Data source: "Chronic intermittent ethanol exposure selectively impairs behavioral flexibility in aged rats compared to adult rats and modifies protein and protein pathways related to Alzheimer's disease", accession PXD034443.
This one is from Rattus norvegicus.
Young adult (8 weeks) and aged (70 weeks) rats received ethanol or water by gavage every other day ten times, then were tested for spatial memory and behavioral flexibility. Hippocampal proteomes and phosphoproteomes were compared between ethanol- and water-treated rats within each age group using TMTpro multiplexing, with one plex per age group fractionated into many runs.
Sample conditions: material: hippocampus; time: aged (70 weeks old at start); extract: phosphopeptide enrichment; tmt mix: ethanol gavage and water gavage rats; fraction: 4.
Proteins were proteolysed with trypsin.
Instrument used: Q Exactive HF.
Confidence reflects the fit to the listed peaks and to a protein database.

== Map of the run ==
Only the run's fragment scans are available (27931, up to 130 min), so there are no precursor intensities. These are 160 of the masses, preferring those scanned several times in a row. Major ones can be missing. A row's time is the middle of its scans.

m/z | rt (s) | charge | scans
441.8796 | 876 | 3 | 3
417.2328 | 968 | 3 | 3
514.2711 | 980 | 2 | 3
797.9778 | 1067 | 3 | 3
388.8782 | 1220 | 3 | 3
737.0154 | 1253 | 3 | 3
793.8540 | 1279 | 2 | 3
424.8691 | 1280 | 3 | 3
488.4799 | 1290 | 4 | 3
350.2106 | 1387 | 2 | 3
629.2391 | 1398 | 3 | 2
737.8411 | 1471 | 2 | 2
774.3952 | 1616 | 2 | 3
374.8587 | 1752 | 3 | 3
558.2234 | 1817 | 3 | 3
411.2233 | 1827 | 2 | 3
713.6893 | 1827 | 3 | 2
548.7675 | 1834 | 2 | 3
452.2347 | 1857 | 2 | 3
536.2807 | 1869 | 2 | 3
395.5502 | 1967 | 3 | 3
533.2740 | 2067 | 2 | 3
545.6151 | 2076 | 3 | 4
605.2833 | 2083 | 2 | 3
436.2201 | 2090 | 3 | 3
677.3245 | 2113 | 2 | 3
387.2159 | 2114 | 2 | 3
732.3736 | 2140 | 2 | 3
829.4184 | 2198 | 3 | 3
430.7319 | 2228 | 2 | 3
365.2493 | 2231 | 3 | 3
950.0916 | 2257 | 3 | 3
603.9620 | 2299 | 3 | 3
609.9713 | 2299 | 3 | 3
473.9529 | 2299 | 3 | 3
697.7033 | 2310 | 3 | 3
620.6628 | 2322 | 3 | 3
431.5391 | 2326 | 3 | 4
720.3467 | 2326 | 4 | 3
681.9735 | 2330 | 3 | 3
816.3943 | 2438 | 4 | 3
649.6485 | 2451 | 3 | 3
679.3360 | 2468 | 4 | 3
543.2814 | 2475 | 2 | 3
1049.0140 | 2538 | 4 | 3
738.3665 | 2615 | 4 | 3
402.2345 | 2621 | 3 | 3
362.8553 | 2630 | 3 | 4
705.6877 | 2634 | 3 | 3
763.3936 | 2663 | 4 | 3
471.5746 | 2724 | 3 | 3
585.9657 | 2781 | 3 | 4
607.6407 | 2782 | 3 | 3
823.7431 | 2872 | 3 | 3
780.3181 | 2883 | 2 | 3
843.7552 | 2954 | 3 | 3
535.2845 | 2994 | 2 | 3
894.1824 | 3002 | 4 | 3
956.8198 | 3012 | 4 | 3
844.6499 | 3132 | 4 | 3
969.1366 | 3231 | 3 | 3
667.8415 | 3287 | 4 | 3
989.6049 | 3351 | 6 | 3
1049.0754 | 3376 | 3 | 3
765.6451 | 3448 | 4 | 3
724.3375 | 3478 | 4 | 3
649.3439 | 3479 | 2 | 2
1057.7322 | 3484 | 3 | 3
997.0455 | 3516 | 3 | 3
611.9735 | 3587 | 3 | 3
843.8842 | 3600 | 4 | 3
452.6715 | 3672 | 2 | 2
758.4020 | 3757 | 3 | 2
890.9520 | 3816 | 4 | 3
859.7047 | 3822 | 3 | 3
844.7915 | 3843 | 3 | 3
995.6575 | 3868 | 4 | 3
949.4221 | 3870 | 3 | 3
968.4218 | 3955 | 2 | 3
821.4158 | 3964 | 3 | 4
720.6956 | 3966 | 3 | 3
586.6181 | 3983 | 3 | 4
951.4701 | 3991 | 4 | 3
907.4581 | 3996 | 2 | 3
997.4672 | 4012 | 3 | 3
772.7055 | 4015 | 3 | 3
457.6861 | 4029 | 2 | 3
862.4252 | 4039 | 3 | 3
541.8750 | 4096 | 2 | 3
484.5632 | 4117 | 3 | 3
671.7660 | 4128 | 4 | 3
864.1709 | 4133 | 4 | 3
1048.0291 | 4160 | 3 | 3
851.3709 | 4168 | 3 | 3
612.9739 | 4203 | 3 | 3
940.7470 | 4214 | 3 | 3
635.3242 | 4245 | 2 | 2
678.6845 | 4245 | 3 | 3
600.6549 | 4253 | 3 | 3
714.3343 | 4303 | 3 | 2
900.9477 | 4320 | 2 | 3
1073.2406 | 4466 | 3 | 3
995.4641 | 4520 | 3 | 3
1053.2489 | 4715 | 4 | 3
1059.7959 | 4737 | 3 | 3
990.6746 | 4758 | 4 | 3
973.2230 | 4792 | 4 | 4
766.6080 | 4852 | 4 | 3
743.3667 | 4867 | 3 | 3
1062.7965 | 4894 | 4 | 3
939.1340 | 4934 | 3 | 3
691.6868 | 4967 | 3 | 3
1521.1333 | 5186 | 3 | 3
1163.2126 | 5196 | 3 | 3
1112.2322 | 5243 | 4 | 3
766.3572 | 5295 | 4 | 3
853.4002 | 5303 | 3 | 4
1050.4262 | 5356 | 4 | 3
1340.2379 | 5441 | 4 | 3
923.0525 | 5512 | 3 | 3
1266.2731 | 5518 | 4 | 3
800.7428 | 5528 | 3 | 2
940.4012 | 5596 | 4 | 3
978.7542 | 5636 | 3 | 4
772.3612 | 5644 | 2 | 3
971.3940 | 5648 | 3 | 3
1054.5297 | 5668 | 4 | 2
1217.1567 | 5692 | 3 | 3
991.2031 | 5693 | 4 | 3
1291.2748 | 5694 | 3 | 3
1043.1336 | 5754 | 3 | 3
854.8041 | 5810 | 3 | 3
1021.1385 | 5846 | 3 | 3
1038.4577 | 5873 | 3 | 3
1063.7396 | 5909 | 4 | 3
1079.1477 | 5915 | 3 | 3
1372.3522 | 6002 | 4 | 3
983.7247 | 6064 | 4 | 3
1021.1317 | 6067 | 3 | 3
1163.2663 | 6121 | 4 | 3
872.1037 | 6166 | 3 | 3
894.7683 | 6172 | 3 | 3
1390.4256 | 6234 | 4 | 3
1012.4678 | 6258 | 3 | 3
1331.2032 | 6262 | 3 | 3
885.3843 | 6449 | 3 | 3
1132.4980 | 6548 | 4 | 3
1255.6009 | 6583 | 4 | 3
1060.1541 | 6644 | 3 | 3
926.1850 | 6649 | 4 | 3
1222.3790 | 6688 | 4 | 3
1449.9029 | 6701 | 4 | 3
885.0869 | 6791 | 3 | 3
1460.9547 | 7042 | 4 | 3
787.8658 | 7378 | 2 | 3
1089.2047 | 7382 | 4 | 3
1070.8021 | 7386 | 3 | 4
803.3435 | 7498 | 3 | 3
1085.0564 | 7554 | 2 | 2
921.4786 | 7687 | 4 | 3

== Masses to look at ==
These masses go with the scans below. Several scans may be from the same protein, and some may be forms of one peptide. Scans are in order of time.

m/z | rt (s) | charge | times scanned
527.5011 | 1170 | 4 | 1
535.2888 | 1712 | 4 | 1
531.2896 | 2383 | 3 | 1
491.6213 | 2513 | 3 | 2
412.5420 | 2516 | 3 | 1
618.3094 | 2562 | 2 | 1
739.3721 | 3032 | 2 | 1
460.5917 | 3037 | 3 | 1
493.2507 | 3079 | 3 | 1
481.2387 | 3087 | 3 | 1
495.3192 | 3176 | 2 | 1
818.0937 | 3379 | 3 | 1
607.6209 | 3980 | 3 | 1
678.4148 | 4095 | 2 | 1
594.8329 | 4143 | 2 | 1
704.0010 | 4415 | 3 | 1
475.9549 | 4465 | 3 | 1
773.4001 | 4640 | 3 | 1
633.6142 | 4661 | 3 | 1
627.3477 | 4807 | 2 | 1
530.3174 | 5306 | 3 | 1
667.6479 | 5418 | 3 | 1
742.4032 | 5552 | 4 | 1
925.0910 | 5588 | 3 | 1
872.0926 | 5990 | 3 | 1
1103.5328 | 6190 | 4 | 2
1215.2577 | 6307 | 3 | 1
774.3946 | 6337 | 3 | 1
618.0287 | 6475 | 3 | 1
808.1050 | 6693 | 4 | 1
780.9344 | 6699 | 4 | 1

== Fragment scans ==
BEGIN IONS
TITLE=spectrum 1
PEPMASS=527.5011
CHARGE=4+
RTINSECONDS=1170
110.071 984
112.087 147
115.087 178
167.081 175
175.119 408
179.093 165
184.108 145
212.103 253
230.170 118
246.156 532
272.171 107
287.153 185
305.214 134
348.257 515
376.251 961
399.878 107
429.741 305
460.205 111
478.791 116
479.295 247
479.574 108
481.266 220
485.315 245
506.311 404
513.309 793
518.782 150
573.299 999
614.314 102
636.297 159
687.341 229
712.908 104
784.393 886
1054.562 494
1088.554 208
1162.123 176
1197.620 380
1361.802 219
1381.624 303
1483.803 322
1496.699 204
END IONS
Best match: (tmtpro)-AHPQGS(ph)HSHPNPTEAR
How sure: 0.60
Alternatives: (tmtpro)-AHPQGSHS(ph)HPNPTEAR (0.40)
Same sequence; the site is what is uncertain.
Assignments (best match): 110.071 H immonium; 112.087 R-17 immonium; 175.119 y1; 184.108 PN-28 internal; 212.103 PN internal; 246.156 y2; 287.153 y5^2+; 305.214 tag ion; 348.257 a1; 376.251 b1; 485.315 a2; 513.309 b2; 573.299 y5; 636.297 y12-98^2+; 687.341 y6; 784.393 y7; 1088.554 b8-98; 1496.699 y14-98

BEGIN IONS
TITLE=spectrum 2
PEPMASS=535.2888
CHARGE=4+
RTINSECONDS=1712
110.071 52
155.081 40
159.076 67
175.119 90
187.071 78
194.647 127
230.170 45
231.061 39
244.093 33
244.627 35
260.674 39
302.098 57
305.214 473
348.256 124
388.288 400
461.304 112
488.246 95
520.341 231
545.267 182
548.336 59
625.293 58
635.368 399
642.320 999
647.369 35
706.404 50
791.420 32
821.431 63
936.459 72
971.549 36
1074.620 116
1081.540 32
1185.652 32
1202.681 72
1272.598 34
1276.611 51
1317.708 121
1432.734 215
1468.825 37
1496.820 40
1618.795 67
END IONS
Best match: SK(tmtpro)DADDQK(tmtpro)PGPSER
How sure: 0.99
Assignments: 155.081 PG internal; 159.076 DA-28 internal; 175.119 y1; 187.071 DA internal; 231.061 DD internal; 244.093 DQ internal; 244.627 y4^2+; 260.674 b2^2+; 302.098 DAD internal; 305.214 tag ion; 488.246 y4; 520.341 b2; 545.267 y5; 548.336 K(tmtpro)D internal; 625.293 y6-17; 635.368 b3; 642.320 y6; 706.404 b4; 791.420 DDQK(tmtpro) internal; 821.431 b5; 936.459 b6; 1074.620 y7; 1185.652 y8-17; 1202.681 y8; 1317.708 y9; 1432.734 y10; 1468.825 a8; 1496.820 b8; 1618.795 y12

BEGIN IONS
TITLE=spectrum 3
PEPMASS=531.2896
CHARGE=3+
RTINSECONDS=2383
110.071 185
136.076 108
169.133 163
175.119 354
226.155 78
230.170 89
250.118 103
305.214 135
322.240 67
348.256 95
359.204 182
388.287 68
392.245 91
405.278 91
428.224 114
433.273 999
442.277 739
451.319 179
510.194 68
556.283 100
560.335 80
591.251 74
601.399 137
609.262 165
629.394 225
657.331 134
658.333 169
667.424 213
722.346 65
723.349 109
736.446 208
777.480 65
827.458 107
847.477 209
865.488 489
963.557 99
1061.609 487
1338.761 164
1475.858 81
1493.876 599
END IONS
Best match: (tmtpro)-QLT(ph)EDVAK(tmtpro)
How sure: 0.35
Assignments: 305.214 tag ion; 405.278 a1; 433.273 b1; 451.319 y1; 629.394 b3-98; 736.446 y4; 847.477 y5-18; 865.488 y5; 1061.609 y7-98

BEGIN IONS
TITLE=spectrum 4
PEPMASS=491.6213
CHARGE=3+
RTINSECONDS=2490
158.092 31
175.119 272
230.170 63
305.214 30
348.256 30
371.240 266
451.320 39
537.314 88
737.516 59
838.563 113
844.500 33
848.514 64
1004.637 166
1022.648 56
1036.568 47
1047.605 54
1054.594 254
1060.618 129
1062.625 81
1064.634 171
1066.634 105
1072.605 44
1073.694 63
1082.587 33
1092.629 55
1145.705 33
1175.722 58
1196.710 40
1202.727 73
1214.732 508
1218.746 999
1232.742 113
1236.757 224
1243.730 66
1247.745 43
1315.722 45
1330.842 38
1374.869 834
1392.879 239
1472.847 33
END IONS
Best match: (tmtpro)-K(tmtpro)TPS(ph)PVR
How sure: 0.95
Assignments: 158.092 y1-17; 175.119 y1; 305.214 tag ion; 371.240 y3; 537.314 y5-98; 737.516 b1; 838.563 b2; 1004.637 b4-98; 1472.847 p

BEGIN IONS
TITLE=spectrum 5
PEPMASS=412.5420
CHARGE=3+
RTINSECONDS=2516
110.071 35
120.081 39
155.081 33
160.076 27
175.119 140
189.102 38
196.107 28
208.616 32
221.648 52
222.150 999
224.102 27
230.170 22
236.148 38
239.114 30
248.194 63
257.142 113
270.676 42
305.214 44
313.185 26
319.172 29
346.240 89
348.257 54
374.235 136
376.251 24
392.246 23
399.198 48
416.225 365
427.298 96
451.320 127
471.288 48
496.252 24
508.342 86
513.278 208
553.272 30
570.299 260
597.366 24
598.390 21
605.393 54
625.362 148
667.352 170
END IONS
Best match: (tmtpro)-S(ph)PPGPPGSR
How sure: 0.99
Assignments: 155.081 PG internal; 175.119 y1; 208.616 y4^2+; 257.142 y5^2+; 305.214 tag ion; 319.172 y3; 399.198 y4-17; 416.225 y4; 471.288 b2-98; 496.252 y5-17; 513.278 y5; 553.272 y6-17; 570.299 y6; 625.362 b4-98; 667.352 y7

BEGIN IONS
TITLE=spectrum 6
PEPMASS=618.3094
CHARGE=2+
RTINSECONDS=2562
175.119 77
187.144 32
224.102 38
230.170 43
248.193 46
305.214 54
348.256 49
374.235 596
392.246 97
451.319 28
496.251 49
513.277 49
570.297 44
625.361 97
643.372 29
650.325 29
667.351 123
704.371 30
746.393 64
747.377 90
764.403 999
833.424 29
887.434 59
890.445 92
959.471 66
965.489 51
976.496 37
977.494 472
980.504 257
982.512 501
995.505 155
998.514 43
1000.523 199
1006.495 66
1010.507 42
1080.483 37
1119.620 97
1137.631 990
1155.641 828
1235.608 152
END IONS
The same neutral mass as scan 5, at another charge. Shared peaks include scan 5's y1, y5, y6 and y7.
Best match: (tmtpro)-S(ph)PPGPPGSR
How sure: 0.99
Assignments: 175.119 y1; 305.214 tag ion; 496.251 y5-17; 513.277 y5; 570.297 y6; 625.361 b4-98; 650.325 y7-17; 667.351 y7; 746.393 y8-18; 747.377 y8-17; 764.403 y8; 1235.608 p

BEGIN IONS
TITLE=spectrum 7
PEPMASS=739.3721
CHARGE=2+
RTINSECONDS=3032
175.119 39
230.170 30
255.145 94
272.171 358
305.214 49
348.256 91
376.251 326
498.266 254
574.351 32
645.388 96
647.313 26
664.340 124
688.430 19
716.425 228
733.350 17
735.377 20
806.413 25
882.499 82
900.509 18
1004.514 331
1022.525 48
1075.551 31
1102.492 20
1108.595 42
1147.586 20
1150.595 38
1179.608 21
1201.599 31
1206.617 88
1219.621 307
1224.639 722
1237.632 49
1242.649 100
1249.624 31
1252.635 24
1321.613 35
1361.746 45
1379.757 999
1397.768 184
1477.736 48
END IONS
Best match: (tmtpro)-APTAAPS(ph)PEPR
How sure: 0.99
Assignments: 175.119 y1; 255.145 y2-17; 272.171 y2; 305.214 tag ion; 348.256 a1; 376.251 b1; 498.266 y4; 574.351 b3; 645.388 b4; 664.340 y6-98; 688.430 a5; 716.425 b5; 735.377 y7-98; 806.413 y8-98; 882.499 b7-98; 1004.514 y10-98; 1102.492 y10; 1108.595 b9-98; 1477.736 p

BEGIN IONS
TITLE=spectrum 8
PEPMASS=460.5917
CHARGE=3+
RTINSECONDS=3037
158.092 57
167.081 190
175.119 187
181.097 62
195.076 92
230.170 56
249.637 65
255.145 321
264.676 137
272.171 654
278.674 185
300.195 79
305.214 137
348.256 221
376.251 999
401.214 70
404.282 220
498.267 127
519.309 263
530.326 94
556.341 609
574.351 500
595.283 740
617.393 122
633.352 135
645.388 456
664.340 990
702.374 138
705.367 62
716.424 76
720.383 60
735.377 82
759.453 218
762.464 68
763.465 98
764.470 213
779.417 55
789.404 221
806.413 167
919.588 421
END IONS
Compared with scan 7, the neutral mass is about 97.98 Da lighter. Shared peaks include that scan's b1, b3, b4, b5, y1, y2 and y4.
Best match: (tmtpro)-APTAAPS(-h2o)PEPR
How sure: 0.90
Assignments: 158.092 y1-17; 167.081 PS(-h2o) internal; 175.119 y1; 249.637 y4^2+; 255.145 y2-17; 272.171 y2; 305.214 tag ion; 348.256 a1; 376.251 b1; 401.214 y3; 498.267 y4; 556.341 b3-18; 574.351 b3; 617.393 a4; 645.388 b4; 664.340 y6; 716.424 b5; 735.377 y7; 806.413 y8

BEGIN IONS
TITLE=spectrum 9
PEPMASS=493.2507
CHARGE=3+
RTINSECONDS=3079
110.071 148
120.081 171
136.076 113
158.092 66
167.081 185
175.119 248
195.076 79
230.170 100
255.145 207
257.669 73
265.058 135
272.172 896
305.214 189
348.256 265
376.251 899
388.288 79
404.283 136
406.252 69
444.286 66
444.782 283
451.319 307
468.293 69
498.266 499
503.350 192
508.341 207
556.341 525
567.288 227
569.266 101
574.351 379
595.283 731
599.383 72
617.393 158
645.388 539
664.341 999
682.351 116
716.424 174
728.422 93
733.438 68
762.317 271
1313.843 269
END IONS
Same neutral mass as scan 7, at another charge. Recurring here: that scan's b1, b3, b4, b5, y1, y2 and y4.
Best match: (tmtpro)-APTAAPS(ph)PEPR
How sure: 0.99
Assignments: 158.092 y1-17; 175.119 y1; 255.145 y2-17; 265.058 PS(ph) internal; 272.172 y2; 305.214 tag ion; 348.256 a1; 376.251 b1; 498.266 y4; 556.341 b3-18; 567.288 y5-98; 574.351 b3; 617.393 a4; 645.388 b4; 664.341 y6-98; 716.424 b5; 762.317 y6

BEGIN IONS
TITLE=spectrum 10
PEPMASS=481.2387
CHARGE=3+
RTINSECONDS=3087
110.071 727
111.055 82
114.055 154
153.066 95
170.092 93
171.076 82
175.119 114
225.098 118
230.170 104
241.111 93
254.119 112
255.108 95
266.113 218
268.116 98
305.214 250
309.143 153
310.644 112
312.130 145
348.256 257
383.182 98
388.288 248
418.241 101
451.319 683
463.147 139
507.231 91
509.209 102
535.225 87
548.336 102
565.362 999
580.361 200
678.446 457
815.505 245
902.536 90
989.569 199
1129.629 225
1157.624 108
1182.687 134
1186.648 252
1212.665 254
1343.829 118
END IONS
Best match: (ac)-ATS(ph)ASSHLNK(tmtpro)
How sure: 0.70
Alternatives: (ac)-AT(ph)SASSHLNK(tmtpro) (0.25)
Same sequence; the site is what is uncertain.
Assignments (best match): 110.071 H immonium; 114.055 b1; 225.098 SH internal; 305.214 tag ion; 312.130 SSH internal; 451.319 y1; 548.336 y2-17; 565.362 y2; 678.446 y3; 815.505 y4; 902.536 y5; 989.569 y6; 1129.629 y8-98

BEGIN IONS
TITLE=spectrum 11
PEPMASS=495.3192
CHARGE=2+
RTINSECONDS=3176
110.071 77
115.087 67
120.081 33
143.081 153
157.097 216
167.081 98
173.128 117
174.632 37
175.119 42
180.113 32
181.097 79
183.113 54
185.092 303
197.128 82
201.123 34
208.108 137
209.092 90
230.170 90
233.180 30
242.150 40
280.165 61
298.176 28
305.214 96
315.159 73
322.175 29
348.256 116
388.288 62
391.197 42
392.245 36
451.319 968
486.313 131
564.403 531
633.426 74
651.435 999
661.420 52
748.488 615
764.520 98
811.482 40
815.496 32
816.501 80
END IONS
Best match: AAVPSIK(tmtpro)
How sure: 0.95
Assignments: 115.087 a2; 143.081 b2; 157.097 PS-28 internal; 167.081 PS-18 internal; 173.128 SI-28 internal; 183.113 SI-18 internal; 185.092 PS internal; 197.128 VP internal; 201.123 SI internal; 242.150 b3; 280.165 PSI-18 internal; 298.176 PSI internal; 305.214 tag ion; 451.319 y1; 486.313 p-18^2+; 564.403 y2; 633.426 y3-18; 651.435 y3; 748.488 y4

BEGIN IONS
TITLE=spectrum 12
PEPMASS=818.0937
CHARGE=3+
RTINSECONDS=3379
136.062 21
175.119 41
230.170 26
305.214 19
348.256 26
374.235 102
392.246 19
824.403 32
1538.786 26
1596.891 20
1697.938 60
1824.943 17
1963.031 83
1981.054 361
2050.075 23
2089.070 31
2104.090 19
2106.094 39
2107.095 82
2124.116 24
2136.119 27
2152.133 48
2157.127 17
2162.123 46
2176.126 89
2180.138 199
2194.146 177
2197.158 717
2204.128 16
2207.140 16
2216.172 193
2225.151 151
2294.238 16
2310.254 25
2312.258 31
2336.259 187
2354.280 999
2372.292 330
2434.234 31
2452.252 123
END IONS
Best match: (tmtpro)-S(ph)PGETSK(tmtpro)PRPFAGGGYR
How sure: 0.90
Assignments: 175.119 y1; 305.214 tag ion; 824.403 y8; 1596.891 y12; 1697.938 y13; 1963.031 y16-18; 1981.054 y16; 2452.252 p

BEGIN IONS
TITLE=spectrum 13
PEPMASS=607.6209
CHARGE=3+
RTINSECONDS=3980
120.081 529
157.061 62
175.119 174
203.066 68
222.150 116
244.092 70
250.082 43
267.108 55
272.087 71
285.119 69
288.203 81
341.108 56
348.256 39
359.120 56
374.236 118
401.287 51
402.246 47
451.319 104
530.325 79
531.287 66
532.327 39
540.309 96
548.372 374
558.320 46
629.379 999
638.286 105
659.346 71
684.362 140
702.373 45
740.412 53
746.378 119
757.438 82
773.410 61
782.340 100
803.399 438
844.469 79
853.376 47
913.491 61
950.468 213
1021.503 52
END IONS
Best match: (tmtpro)-S(ph)PSGSAFGSQENLR
How sure: 0.95
Assignments: 120.081 F immonium; 175.119 y1; 244.092 EN internal; 288.203 y2; 402.246 y3; 531.287 y4; 558.320 b3-98; 638.286 b3-18; 659.346 y5; 702.373 b5-98; 746.378 y6; 773.410 b6-98; 782.340 b5-18; 803.399 y7; 853.376 b6-18; 950.468 y8; 1021.503 y9

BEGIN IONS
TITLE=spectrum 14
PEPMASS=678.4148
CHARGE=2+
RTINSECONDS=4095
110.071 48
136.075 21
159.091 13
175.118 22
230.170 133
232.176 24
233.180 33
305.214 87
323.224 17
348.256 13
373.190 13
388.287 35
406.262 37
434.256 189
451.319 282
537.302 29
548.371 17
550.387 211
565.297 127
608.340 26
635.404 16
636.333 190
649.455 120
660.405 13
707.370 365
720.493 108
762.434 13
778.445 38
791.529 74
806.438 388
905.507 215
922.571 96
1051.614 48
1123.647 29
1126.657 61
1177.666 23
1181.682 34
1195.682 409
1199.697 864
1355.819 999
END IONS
Best match: (tmtpro)-EMAAVVK(tmtpro)
How sure: 0.99
Assignments: 305.214 tag ion; 373.190 MAAV internal; 406.262 a1; 434.256 b1; 451.319 y1; 537.302 a2; 550.387 y2; 565.297 b2; 608.340 a3; 636.333 b3; 649.455 y3; 707.370 b4; 720.493 y4; 778.445 a5; 791.529 y5; 806.438 b5; 905.507 b6; 922.571 y6; 1355.819 p

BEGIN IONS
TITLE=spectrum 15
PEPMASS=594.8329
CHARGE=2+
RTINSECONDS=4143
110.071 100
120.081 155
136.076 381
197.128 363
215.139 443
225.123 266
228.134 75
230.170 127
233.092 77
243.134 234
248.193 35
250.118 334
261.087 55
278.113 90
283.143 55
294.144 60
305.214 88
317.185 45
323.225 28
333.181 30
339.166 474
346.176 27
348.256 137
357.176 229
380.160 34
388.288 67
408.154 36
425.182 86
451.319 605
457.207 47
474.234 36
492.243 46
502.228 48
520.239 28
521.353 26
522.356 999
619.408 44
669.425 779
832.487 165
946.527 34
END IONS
Best match: ELNYFAK(tmtpro)
How sure: 0.98
Assignments: 120.081 F immonium; 136.076 Y immonium; 215.139 a2; 225.123 b2-18; 228.134 LN internal; 243.134 b2; 250.118 NY-28 internal; 278.113 NY internal; 305.214 tag ion; 339.166 b3-18; 357.176 b3; 425.182 NYF internal; 451.319 y1; 492.243 a4; 502.228 b4-18; 520.239 b4; 522.356 y2; 669.425 y3; 832.487 y4; 946.527 y5

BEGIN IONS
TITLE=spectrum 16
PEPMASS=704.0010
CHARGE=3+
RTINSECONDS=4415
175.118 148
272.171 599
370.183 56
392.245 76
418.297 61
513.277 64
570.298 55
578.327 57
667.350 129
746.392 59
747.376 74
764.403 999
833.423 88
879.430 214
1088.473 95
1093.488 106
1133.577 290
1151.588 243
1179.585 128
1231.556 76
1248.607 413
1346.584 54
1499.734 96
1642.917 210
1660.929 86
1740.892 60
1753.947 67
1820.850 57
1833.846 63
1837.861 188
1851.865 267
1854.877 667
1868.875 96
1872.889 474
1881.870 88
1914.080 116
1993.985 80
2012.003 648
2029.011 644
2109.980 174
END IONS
Against scan 6, this peptide measures about 874.38 Da heavier. Recurring here: scan 6's y1, y5, y6 and y7.
Best match: (tmtpro)-LC(cam)WN(deam)GS(ph)RSPPGPPGSR
How sure: 0.90
Assignments: 175.118 y1; 418.297 b1; 513.277 y5; 570.298 y6; 578.327 b2; 667.350 y7; 746.392 b3-18; 747.376 y8-17; 764.403 b3; 833.423 y9-18; 879.430 b4; 1133.577 y12-98; 1231.556 y12; 1248.607 b8-98; 1346.584 b8; 1499.734 b11-98; 2109.980 p

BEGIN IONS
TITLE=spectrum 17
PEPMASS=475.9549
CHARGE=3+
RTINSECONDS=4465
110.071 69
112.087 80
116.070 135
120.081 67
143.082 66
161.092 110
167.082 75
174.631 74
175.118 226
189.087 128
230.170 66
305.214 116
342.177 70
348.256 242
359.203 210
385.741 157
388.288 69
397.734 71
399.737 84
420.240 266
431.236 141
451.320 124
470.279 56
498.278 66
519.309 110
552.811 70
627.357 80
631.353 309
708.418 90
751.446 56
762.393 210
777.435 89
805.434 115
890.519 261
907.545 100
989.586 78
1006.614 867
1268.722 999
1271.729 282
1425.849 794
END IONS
Best match: (tmtpro)-DVLS(-h2o)PLRPSR
How sure: 0.90
Assignments: 112.087 R-17 immonium; 175.118 y1; 305.214 tag ion; 342.177 y3-17; 359.203 y3; 397.734 y7^2+; 420.240 b1; 470.279 p-17^3+; 498.278 y4-17; 519.309 b2; 708.418 y6-17; 777.435 y7-17; 890.519 y8-17; 907.545 y8; 989.586 y9-17; 1006.614 y9; 1425.849 p

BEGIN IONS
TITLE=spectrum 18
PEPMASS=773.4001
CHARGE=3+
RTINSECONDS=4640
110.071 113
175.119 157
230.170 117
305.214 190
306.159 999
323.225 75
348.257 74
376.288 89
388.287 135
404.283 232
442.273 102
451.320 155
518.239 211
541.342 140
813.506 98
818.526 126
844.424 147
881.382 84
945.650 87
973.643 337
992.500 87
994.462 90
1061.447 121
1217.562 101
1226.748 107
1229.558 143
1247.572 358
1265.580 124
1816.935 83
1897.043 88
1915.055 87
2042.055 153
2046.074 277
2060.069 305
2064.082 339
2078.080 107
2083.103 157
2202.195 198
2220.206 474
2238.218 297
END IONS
Best match: (tmtpro)-VHK(tmtpro)PSS(ph)LSFEPDMR
How sure: 0.65
Alternatives: (tmtpro)-VHK(tmtpro)PS(ph)SLSFEPDMR (0.35)
Same sequence; the site is what is uncertain.
Assignments (best match): 110.071 H immonium; 175.119 y1; 305.214 tag ion; 306.159 y2; 376.288 a1; 404.283 b1; 518.239 y4; 541.342 b2; 881.382 y7; 945.650 a3; 973.643 b3; 994.462 y8; 1226.748 b6-98; 1247.572 y11-98; 1816.935 y13-98; 1915.055 b12-98

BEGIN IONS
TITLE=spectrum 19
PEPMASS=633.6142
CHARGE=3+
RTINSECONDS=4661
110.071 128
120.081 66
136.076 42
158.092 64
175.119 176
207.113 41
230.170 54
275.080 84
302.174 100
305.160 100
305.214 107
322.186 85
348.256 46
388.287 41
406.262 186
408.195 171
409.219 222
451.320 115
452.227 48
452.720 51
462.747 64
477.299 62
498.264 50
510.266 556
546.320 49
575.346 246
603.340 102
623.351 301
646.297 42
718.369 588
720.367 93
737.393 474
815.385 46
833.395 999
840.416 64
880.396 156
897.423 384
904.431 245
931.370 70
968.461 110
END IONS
Best match: (tmtpro)-TAS(ph)GDDAC(cam)NLTSFR
How sure: 0.99
Assignments: 120.081 F immonium; 158.092 y1-17; 175.119 y1; 275.080 C(cam)N internal; 305.160 y2-17; 305.214 tag ion; 322.186 y2; 406.262 b1; 409.219 y3; 477.299 b2; 510.266 y4; 546.320 b3-98; 603.340 b4-98; 623.351 y5; 718.369 b5-98; 720.367 y6-17; 737.393 y6; 833.395 b6-98; 880.396 y7-17; 897.423 y7; 904.431 b7-98; 931.370 b6; 968.461 y8

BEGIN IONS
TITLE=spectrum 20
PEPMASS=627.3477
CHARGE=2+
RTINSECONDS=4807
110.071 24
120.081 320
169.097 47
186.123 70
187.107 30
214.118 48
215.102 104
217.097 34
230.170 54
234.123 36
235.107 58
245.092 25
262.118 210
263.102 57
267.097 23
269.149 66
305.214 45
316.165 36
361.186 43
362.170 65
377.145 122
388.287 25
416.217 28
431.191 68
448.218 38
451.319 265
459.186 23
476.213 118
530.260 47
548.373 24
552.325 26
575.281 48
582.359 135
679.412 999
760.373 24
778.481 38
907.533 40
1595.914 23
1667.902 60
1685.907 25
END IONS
Best match: VDFNVPMK(tmtpro)
How sure: 0.99
Assignments: 120.081 F immonium; 186.123 NV-28 internal; 187.107 a2; 214.118 NV internal; 215.102 b2; 234.123 FN-28 internal; 235.107 DF-28 internal; 262.118 FN internal; 263.102 DF internal; 305.214 tag ion; 361.186 FNV internal; 362.170 b3; 377.145 DFN internal; 448.218 a4; 451.319 y1; 459.186 b4-17; 476.213 b4; 575.281 b5; 582.359 y2; 679.412 y3; 778.481 y4

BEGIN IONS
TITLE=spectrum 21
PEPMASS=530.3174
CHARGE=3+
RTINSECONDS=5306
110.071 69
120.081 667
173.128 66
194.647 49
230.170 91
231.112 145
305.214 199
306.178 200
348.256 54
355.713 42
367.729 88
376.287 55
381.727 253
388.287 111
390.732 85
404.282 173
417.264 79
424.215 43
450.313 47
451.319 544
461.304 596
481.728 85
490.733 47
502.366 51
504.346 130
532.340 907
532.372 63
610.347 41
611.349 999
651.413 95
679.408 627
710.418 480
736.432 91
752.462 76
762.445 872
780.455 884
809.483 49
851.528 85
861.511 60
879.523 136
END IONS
Best match: (tmtpro)-VGAFTVVC(cam)K(tmtpro)
How sure: 0.99
Assignments: 120.081 F immonium; 305.214 tag ion; 306.178 y2^2+; 355.713 y3^2+; 376.287 a1; 404.282 b1; 451.319 y1; 461.304 b2; 504.346 a3; 532.340 b3; 611.349 y2; 651.413 a4; 679.408 b4; 710.418 y3; 752.462 a5; 762.445 b5-18; 780.455 b5; 809.483 y4; 851.528 a6; 861.511 b6-18; 879.523 b6

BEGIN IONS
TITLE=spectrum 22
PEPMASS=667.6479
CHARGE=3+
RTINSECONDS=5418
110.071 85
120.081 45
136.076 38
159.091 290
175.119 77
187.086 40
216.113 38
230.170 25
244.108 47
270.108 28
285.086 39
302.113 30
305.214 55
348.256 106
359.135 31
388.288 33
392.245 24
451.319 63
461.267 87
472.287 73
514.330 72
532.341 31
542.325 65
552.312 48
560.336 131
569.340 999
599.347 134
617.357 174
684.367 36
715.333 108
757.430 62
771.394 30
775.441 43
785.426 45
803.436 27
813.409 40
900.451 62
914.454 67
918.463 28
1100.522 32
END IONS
Best match: (tmtpro)-SS(ph)VGWDATEDPPLSR
How sure: 0.95
Assignments: 159.091 W immonium; 175.119 y1; 216.113 GW-28 internal; 244.108 GW internal; 302.113 WD internal; 305.214 tag ion; 359.135 GWD internal; 392.245 b1; 461.267 b2-98; 472.287 y4; 552.312 y5-17; 560.336 b3-98; 569.340 y5; 617.357 b4-98; 684.367 y6; 715.333 b4; 803.436 b5-98; 813.409 y7; 914.454 y8; 918.463 b6-98; 1100.522 y10

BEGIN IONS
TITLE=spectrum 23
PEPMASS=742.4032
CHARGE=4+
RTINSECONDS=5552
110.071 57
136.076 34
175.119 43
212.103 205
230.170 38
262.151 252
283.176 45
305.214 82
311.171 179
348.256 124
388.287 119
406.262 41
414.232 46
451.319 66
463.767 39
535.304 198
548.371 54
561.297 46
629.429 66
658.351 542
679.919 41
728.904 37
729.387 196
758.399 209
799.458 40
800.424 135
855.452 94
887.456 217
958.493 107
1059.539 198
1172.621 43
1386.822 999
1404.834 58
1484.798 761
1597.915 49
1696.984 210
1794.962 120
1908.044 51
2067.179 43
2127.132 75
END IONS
Best match: (tmtpro)-TEPGS(ph)PVK(tmtpro)PNVLTASAAPLADSR
How sure: 0.99
Assignments: 175.119 y1; 212.103 PN internal; 262.151 y2; 305.214 tag ion; 311.171 PNV internal; 406.262 b1; 535.304 b2; 561.297 y5; 629.429 PVK(tmtpro) internal; 658.351 y6; 729.387 y7; 758.399 b5-98; 799.458 b10-98^2+; 800.424 y8; 855.452 b6-98; 887.456 y9; 958.493 y10; 1059.539 y11; 1172.621 y12; 1386.822 b8-98; 1484.798 b8; 1597.915 b10-98; 1696.984 b11-98; 1794.962 b11; 1908.044 b12

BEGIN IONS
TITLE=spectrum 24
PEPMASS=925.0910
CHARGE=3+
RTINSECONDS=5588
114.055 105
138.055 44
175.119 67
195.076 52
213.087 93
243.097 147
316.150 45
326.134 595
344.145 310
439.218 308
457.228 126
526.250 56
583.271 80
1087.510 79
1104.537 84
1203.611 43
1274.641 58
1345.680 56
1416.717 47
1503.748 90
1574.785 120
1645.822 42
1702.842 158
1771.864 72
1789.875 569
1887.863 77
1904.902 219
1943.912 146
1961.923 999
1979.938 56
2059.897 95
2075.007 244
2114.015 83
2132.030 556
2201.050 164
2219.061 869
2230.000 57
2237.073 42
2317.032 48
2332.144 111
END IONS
Best match: (ac)-AETLSGLGDSGAASAAAVSSAAS(ph)ETGTRR
How sure: 0.25
Alternatives: (ac)-AETLSGLGDSGAASAAAVSS(ph)AASETGTRR (0.25); (ac)-AETLSGLGDSGAASAAAVS(ph)SAASETGTRR (0.20); (ac)-AETLSGLGDSGAASAAAVSSAASET(ph)GTRR (0.15)
Same sequence; the site is what is uncertain.
Assignments (best match): 114.055 b1; 175.119 y1; 243.097 b2; 316.150 a3; 326.134 b3-18; 344.145 b3; 439.218 b4-18; 457.228 b4; 526.250 b5-18; 583.271 b6-18; 1104.537 y11-98; 1203.611 y12-98; 1274.641 y13-98; 1345.680 y14-98; 1416.717 y15-98; 1503.748 y16-98; 1574.785 y17-98; 1645.822 y18-98; 1702.842 y19-98; 1789.875 y20-98; 1904.902 y21-98; 1961.923 y22-98; 2059.897 y22; 2075.007 y23-98; 2132.030 y24-98; 2219.061 y25-98; 2230.000 y24; 2317.032 y25; 2332.144 y26-98

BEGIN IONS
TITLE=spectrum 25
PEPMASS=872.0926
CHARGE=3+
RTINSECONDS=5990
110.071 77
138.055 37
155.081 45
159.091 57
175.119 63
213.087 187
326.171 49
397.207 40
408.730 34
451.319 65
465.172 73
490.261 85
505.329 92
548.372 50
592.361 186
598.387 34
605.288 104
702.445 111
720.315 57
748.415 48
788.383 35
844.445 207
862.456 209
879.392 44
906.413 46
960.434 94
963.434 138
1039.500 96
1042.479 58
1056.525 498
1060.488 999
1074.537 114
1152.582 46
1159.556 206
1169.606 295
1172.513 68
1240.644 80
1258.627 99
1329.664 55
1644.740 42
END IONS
Best match: (tmtpro)-SISS(ph)SNPDLAVVPGSVDDEVSR
How sure: 0.55
Alternatives: (tmtpro)-SISSS(ph)NPDLAVVPGSVDDEVSR (0.40)
Same sequence; the site is what is uncertain.
Assignments (best match): 155.081 PG internal; 175.119 y1; 213.087 PD internal; 326.171 PDL internal; 397.207 PDLA internal; 490.261 y4; 505.329 b2; 592.361 b3; 605.288 y5; 720.315 y6; 748.415 b5-98; 862.456 b6-98; 906.413 y8; 960.434 b6; 963.434 y9; 1042.479 y10-18; 1060.488 y10; 1074.537 b8-98; 1159.556 y11; 1172.513 b8; 1258.627 y12; 1329.664 y13

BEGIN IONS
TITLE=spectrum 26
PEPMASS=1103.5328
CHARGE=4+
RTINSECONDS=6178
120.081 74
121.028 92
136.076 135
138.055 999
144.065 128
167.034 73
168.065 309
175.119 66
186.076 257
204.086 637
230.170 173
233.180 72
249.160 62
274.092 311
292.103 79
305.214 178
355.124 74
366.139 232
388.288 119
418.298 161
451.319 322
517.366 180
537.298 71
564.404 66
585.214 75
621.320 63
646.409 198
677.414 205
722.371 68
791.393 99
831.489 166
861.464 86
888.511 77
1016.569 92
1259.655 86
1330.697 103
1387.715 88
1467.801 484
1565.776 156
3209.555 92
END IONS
Best match: (tmtpro)-IVEGQGQGADAGPSADEVNNNTC(cam)SAVPPEGLLDS(ph)PEK(tmtpro)
How sure: 0.90
Assignments: 305.214 tag ion; 418.298 b1; 451.319 y1; 517.366 b2; 646.409 b3; 677.414 y3; 831.489 b5; 861.464 y5-98; 888.511 b6; 1016.569 b7; 1259.655 b10; 1330.697 b11; 1387.715 b12; 1467.801 y11-98; 1565.776 y11

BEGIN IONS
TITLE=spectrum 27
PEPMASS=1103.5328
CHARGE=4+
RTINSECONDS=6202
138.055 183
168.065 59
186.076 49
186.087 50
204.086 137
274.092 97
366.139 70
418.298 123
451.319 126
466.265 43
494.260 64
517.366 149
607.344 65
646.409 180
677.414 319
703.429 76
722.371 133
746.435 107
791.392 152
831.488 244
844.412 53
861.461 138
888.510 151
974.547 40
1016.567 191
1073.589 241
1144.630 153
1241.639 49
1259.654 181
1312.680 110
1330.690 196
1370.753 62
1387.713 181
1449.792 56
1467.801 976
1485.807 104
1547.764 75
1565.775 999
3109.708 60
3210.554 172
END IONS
The same precursor as scan 26 and at about the same time. The peaks in common include that scan's b6, b7, b10, b11, b12, y1, y3 and y11.
Best match: (tmtpro)-IVEGQGQGADAGPSADEVNNNTC(cam)SAVPPEGLLDS(ph)PEK(tmtpro)
How sure: 0.99
Assignments: 186.087 GQ internal; 418.298 b1; 451.319 y1; 494.260 PPEGL internal; 517.366 b2; 607.344 PPEGLL internal; 646.409 b3; 677.414 y3; 703.429 b4; 746.435 y4-98; 831.488 b5; 844.412 y4; 861.461 y5-98; 888.510 b6; 974.547 y6-98; 1016.567 b7; 1073.589 b8; 1144.630 b9; 1241.639 b10-18; 1259.654 b10; 1312.680 b11-18; 1330.690 b11; 1370.753 y10-98; 1387.713 b12; 1467.801 y11-98; 1547.764 y11-18; 1565.775 y11

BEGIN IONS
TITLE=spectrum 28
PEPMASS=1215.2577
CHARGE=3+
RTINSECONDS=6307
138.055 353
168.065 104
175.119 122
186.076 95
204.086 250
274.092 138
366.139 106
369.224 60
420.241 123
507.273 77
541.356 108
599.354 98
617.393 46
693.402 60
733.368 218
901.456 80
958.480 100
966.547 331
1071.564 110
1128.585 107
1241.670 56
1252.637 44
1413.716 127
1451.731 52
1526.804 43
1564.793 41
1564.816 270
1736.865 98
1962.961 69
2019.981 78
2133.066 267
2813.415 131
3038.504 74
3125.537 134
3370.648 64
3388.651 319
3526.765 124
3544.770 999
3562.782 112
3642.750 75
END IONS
Best match: (tmtpro)-DSPEPAGLGIGDIGPEGDLGAAGGGDGELGS(ph)PLRR
How sure: 0.99
Assignments: 175.119 y1; 420.241 b1; 507.273 b2; 541.356 y4; 733.368 b4; 901.456 b6; 958.480 b7; 966.547 y9-98; 1071.564 b8; 1128.585 b9; 1241.670 b10; 1252.637 y13-98; 1413.716 b12; 1451.731 y16-98; 1526.804 b13; 1564.816 y17-98; 1736.865 y19-98; 1962.961 y21-98; 2019.981 y22-98; 2133.066 y23-98; 2813.415 y31-98

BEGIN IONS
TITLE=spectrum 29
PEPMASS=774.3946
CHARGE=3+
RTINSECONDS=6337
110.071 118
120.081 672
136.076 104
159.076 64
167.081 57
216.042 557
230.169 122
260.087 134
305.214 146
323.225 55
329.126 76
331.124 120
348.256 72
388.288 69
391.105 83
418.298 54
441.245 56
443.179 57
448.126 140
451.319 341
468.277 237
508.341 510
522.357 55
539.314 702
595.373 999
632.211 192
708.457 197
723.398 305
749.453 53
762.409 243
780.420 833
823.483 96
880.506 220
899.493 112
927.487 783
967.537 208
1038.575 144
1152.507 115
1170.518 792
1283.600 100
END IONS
Best match: (tmtpro)-YAPSGFY(ph)IASGDISGK(tmtpro)
How sure: 0.99
Assignments: 120.081 F immonium; 136.076 Y immonium; 159.076 AS internal; 216.042 Y(ph) immonium; 260.087 SGD internal; 305.214 tag ion; 331.124 ASGD internal; 391.105 FY(ph) internal; 448.126 GFY(ph) internal; 451.319 y1; 468.277 b1; 508.341 y2; 539.314 b2; 595.373 y3; 632.211 PSGFY(ph) internal; 708.457 y4; 723.398 b4; 762.409 b5-18; 780.420 b5; 823.483 y5; 880.506 y6; 899.493 a6; 927.487 b6; 967.537 y7; 1038.575 y8; 1152.507 b7-18; 1170.518 b7; 1283.600 b8

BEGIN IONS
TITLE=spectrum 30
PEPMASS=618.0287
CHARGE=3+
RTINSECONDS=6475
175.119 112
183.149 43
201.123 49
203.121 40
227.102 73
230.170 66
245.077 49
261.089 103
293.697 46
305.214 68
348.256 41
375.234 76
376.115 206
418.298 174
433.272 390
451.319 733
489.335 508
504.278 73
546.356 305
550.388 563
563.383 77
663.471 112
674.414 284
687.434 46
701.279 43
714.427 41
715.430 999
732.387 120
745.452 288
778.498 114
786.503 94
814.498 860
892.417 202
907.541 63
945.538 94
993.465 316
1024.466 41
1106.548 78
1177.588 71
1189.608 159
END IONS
Best match: (tmtpro)-LAPEVMEDLVK(tmtpro)
How sure: 0.99
Assignments: 227.102 PE internal; 245.077 ED internal; 261.089 ME internal; 305.214 tag ion; 376.115 MED internal; 418.298 b1; 451.319 y1; 489.335 b2; 550.388 y2; 663.471 y3; 687.434 a4; 701.279 PEVMED internal; 715.430 b4; 778.498 y4; 786.503 a5; 814.498 b5; 907.541 y5; 945.538 b6; 1189.608 b8
Probable co-eluting peptide: (tmtpro)-QLQALTC(cam)DLESLR, charge 3, m/z 617.67; its peaks: 175.119 y1; 375.234 y3; 504.278 y4; 546.356 b2; 674.414 b3; 732.387 y6; 745.452 b4; 892.417 y7; 993.465 y8; 1106.548 y9; 1177.588 y10

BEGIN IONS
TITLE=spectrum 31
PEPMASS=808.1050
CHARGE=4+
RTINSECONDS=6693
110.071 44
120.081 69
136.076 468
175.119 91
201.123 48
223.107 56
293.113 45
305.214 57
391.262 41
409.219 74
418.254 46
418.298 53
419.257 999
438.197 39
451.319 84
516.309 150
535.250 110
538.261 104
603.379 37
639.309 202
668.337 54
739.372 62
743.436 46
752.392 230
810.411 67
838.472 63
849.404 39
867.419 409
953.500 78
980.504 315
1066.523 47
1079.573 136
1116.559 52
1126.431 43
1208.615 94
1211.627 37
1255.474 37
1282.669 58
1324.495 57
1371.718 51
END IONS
Best match: (tmtpro)-NPPPQDYES(ph)DDESYEVLDLTEYAR
How sure: 0.50
Alternatives: (tmtpro)-NPPPQDYESDDES(ph)YEVLDLTEYAR (0.45)
Same sequence; the site is what is uncertain.
Assignments (best match): 136.076 Y immonium; 175.119 y1; 293.113 YE internal; 305.214 tag ion; 391.262 a1; 409.219 y3; 419.257 b1; 438.197 PPQD internal; 516.309 b2; 535.250 PPPQD internal; 538.261 y4; 639.309 y5; 752.392 y6; 838.472 b5; 849.404 y7-18; 867.419 y7; 953.500 b6; 980.504 y8; 1079.573 y9; 1116.559 b7; 1208.615 y10

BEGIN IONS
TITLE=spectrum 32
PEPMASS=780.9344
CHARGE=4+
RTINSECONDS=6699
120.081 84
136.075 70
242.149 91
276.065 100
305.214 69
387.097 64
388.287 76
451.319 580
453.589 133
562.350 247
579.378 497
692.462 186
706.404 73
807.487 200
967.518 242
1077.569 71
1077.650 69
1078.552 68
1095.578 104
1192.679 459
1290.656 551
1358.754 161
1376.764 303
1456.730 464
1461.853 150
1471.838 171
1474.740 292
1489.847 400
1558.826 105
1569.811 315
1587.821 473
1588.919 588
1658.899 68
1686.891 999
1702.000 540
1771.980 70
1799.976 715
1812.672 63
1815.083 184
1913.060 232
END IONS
Best match: (tmtpro)-EAAK(tmtpro)S(ph)DPSIVLLLQC(cam)DIQK(tmtpro)
How sure: 0.98
Assignments: 242.149 LQ internal; 276.065 C(cam)D internal; 305.214 tag ion; 451.319 y1; 562.350 y2-17; 579.378 y2; 692.462 y3; 807.487 y4; 967.518 y5; 1077.569 y6-18; 1077.650 b5-98; 1078.552 y6-17; 1095.578 y6; 1192.679 b6-98; 1290.656 b6; 1376.764 b8-98; 1456.730 b8-18; 1474.740 b8; 1489.847 b9-98; 1569.811 b9-18; 1587.821 b9; 1588.919 b10-98; 1658.899 a10; 1686.891 b10; 1702.000 b11-98; 1771.980 a11; 1799.976 b11; 1815.083 b12-98; 1913.060 b12

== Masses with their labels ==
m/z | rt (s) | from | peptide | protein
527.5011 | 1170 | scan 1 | (tmtpro)-AHPQGS(ph)HSHPNPTEAR (site uncertain) | Wdfy3
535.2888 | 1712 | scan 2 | SK(tmtpro)DADDQK(tmtpro)PGPSER | Safb
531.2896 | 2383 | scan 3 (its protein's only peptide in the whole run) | (tmtpro)-QLT(ph)EDVAK(tmtpro) (only a guess) | Otud6b, if the peptide is right (rests on one peptide)
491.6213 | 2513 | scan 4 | (tmtpro)-K(tmtpro)TPS(ph)PVR | Kif1a
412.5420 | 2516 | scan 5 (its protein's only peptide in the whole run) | (tmtpro)-S(ph)PPGPPGSR | Gucy1a2 (rests on one peptide)
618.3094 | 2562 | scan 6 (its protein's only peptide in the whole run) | (tmtpro)-S(ph)PPGPPGSR | Gucy1a2 (rests on one peptide)
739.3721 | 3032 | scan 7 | (tmtpro)-APTAAPS(ph)PEPR | Safb
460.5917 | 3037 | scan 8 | (tmtpro)-APTAAPS(-h2o)PEPR | Safb
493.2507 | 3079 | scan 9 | (tmtpro)-APTAAPS(ph)PEPR | Safb
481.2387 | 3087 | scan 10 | (ac)-ATS(ph)ASSHLNK(tmtpro) (site uncertain) | Glul
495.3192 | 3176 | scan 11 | AAVPSIK(tmtpro) | Pgk1
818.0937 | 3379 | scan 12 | (tmtpro)-S(ph)PGETSK(tmtpro)PRPFAGGGYR | Nsfl1c
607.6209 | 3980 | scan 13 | (tmtpro)-S(ph)PSGSAFGSQENLR | Dock7
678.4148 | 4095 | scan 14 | (tmtpro)-EMAAVVK(tmtpro) | Got2
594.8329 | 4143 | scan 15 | ELNYFAK(tmtpro) | Pgk1
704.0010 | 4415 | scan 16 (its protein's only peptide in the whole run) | (tmtpro)-LC(cam)WN(deam)GS(ph)RSPPGPPGSR | Gucy1a2 (rests on one peptide)
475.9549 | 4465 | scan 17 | (tmtpro)-DVLS(-h2o)PLRPSR | Kif1a
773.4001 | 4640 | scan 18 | (tmtpro)-VHK(tmtpro)PSS(ph)LSFEPDMR (site uncertain) | Wdfy3
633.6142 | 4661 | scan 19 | (tmtpro)-TAS(ph)GDDAC(cam)NLTSFR | Dock7
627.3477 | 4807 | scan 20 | VDFNVPMK(tmtpro) | Pgk1
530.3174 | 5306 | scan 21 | (tmtpro)-VGAFTVVC(cam)K(tmtpro) | Got2
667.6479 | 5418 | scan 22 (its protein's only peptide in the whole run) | (tmtpro)-SS(ph)VGWDATEDPPLSR | Arhgap25 (rests on one peptide)
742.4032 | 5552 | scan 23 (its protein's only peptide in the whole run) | (tmtpro)-TEPGS(ph)PVK(tmtpro)PNVLTASAAPLADSR | Ppp1r12c (rests on one peptide)
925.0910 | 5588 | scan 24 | (ac)-AETLSGLGDSGAASAAAVSSAAS(ph)ETGTRR (site uncertain) | Safb
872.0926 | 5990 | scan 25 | (tmtpro)-SISS(ph)SNPDLAVVPGSVDDEVSR (site uncertain) | a variant or close relative of Dock7
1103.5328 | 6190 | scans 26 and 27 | (tmtpro)-IVEGQGQGADAGPSADEVNNNTC(cam)SAVPPEGLLDS(ph)PEK(tmtpro) | Kif1a
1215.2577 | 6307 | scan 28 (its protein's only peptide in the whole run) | (tmtpro)-DSPEPAGLGIGDIGPEGDLGAAGGGDGELGS(ph)PLRR | Psd2 (rests on one peptide)
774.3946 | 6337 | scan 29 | (tmtpro)-YAPSGFY(ph)IASGDISGK(tmtpro) | Wdr1
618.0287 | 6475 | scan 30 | (tmtpro)-LAPEVMEDLVK(tmtpro) | Vsnl1
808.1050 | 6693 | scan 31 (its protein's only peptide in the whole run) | (tmtpro)-NPPPQDYES(ph)DDESYEVLDLTEYAR (site uncertain) | Fundc1 (rests on one peptide)
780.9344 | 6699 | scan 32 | (tmtpro)-EAAK(tmtpro)S(ph)DPSIVLLLQC(cam)DIQK(tmtpro) | Vsnl1

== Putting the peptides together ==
- Scans 1 and 18: 2 peptides of WD repeat and FYVE domain-containing protein 3 (Wdfy3, A0A8I6A7K7). These scans cover residues 965-978 and 3359-3374 of its 3525 residues.
- Scans 2, 7, 8, 9 and 24: 3 peptides of Scaffold attachment factor B1 (Safb, O88453). These scans cover residues 2-30, 360-370 and 558-571 of its 931 residues.
- Scans 4, 17, 26 and 27: 3 peptides of Kinesin-like protein KIF1A (Kif1a, F1M4A4). These scans cover residues 952-988, 1099-1108 and 1562-1568 of its 1707 residues.
- Scans 5, 6 and 16: 2 peptides of Guanylate cyclase soluble subunit alpha-2 (Gucy1a2, Q9WVI4). These scans cover residues 34-49 of its 730 residues.
- Scans 11, 15 and 20: 3 peptides of Phosphoglycerate kinase 1 (Pgk1, P16617). These scans cover residues 23-30, 42-48 and 193-199 of its 417 residues.
- Scans 13, 19 and 25: 3 peptides of Dedicator of cytokinesis 7 (Dock7, A0A8I6ACL2) or of its close relatives.
- Scans 14 and 21: 2 peptides of Aspartate aminotransferase, mitochondrial (Got2, P00507). These scans cover residues 228-234 and 288-296 of its 430 residues.
- Scans 30 and 32: 2 peptides of Visinin-like protein 1 (Vsnl1, P62762). These scans cover residues 8-18 and 173-191 of its 191 residues.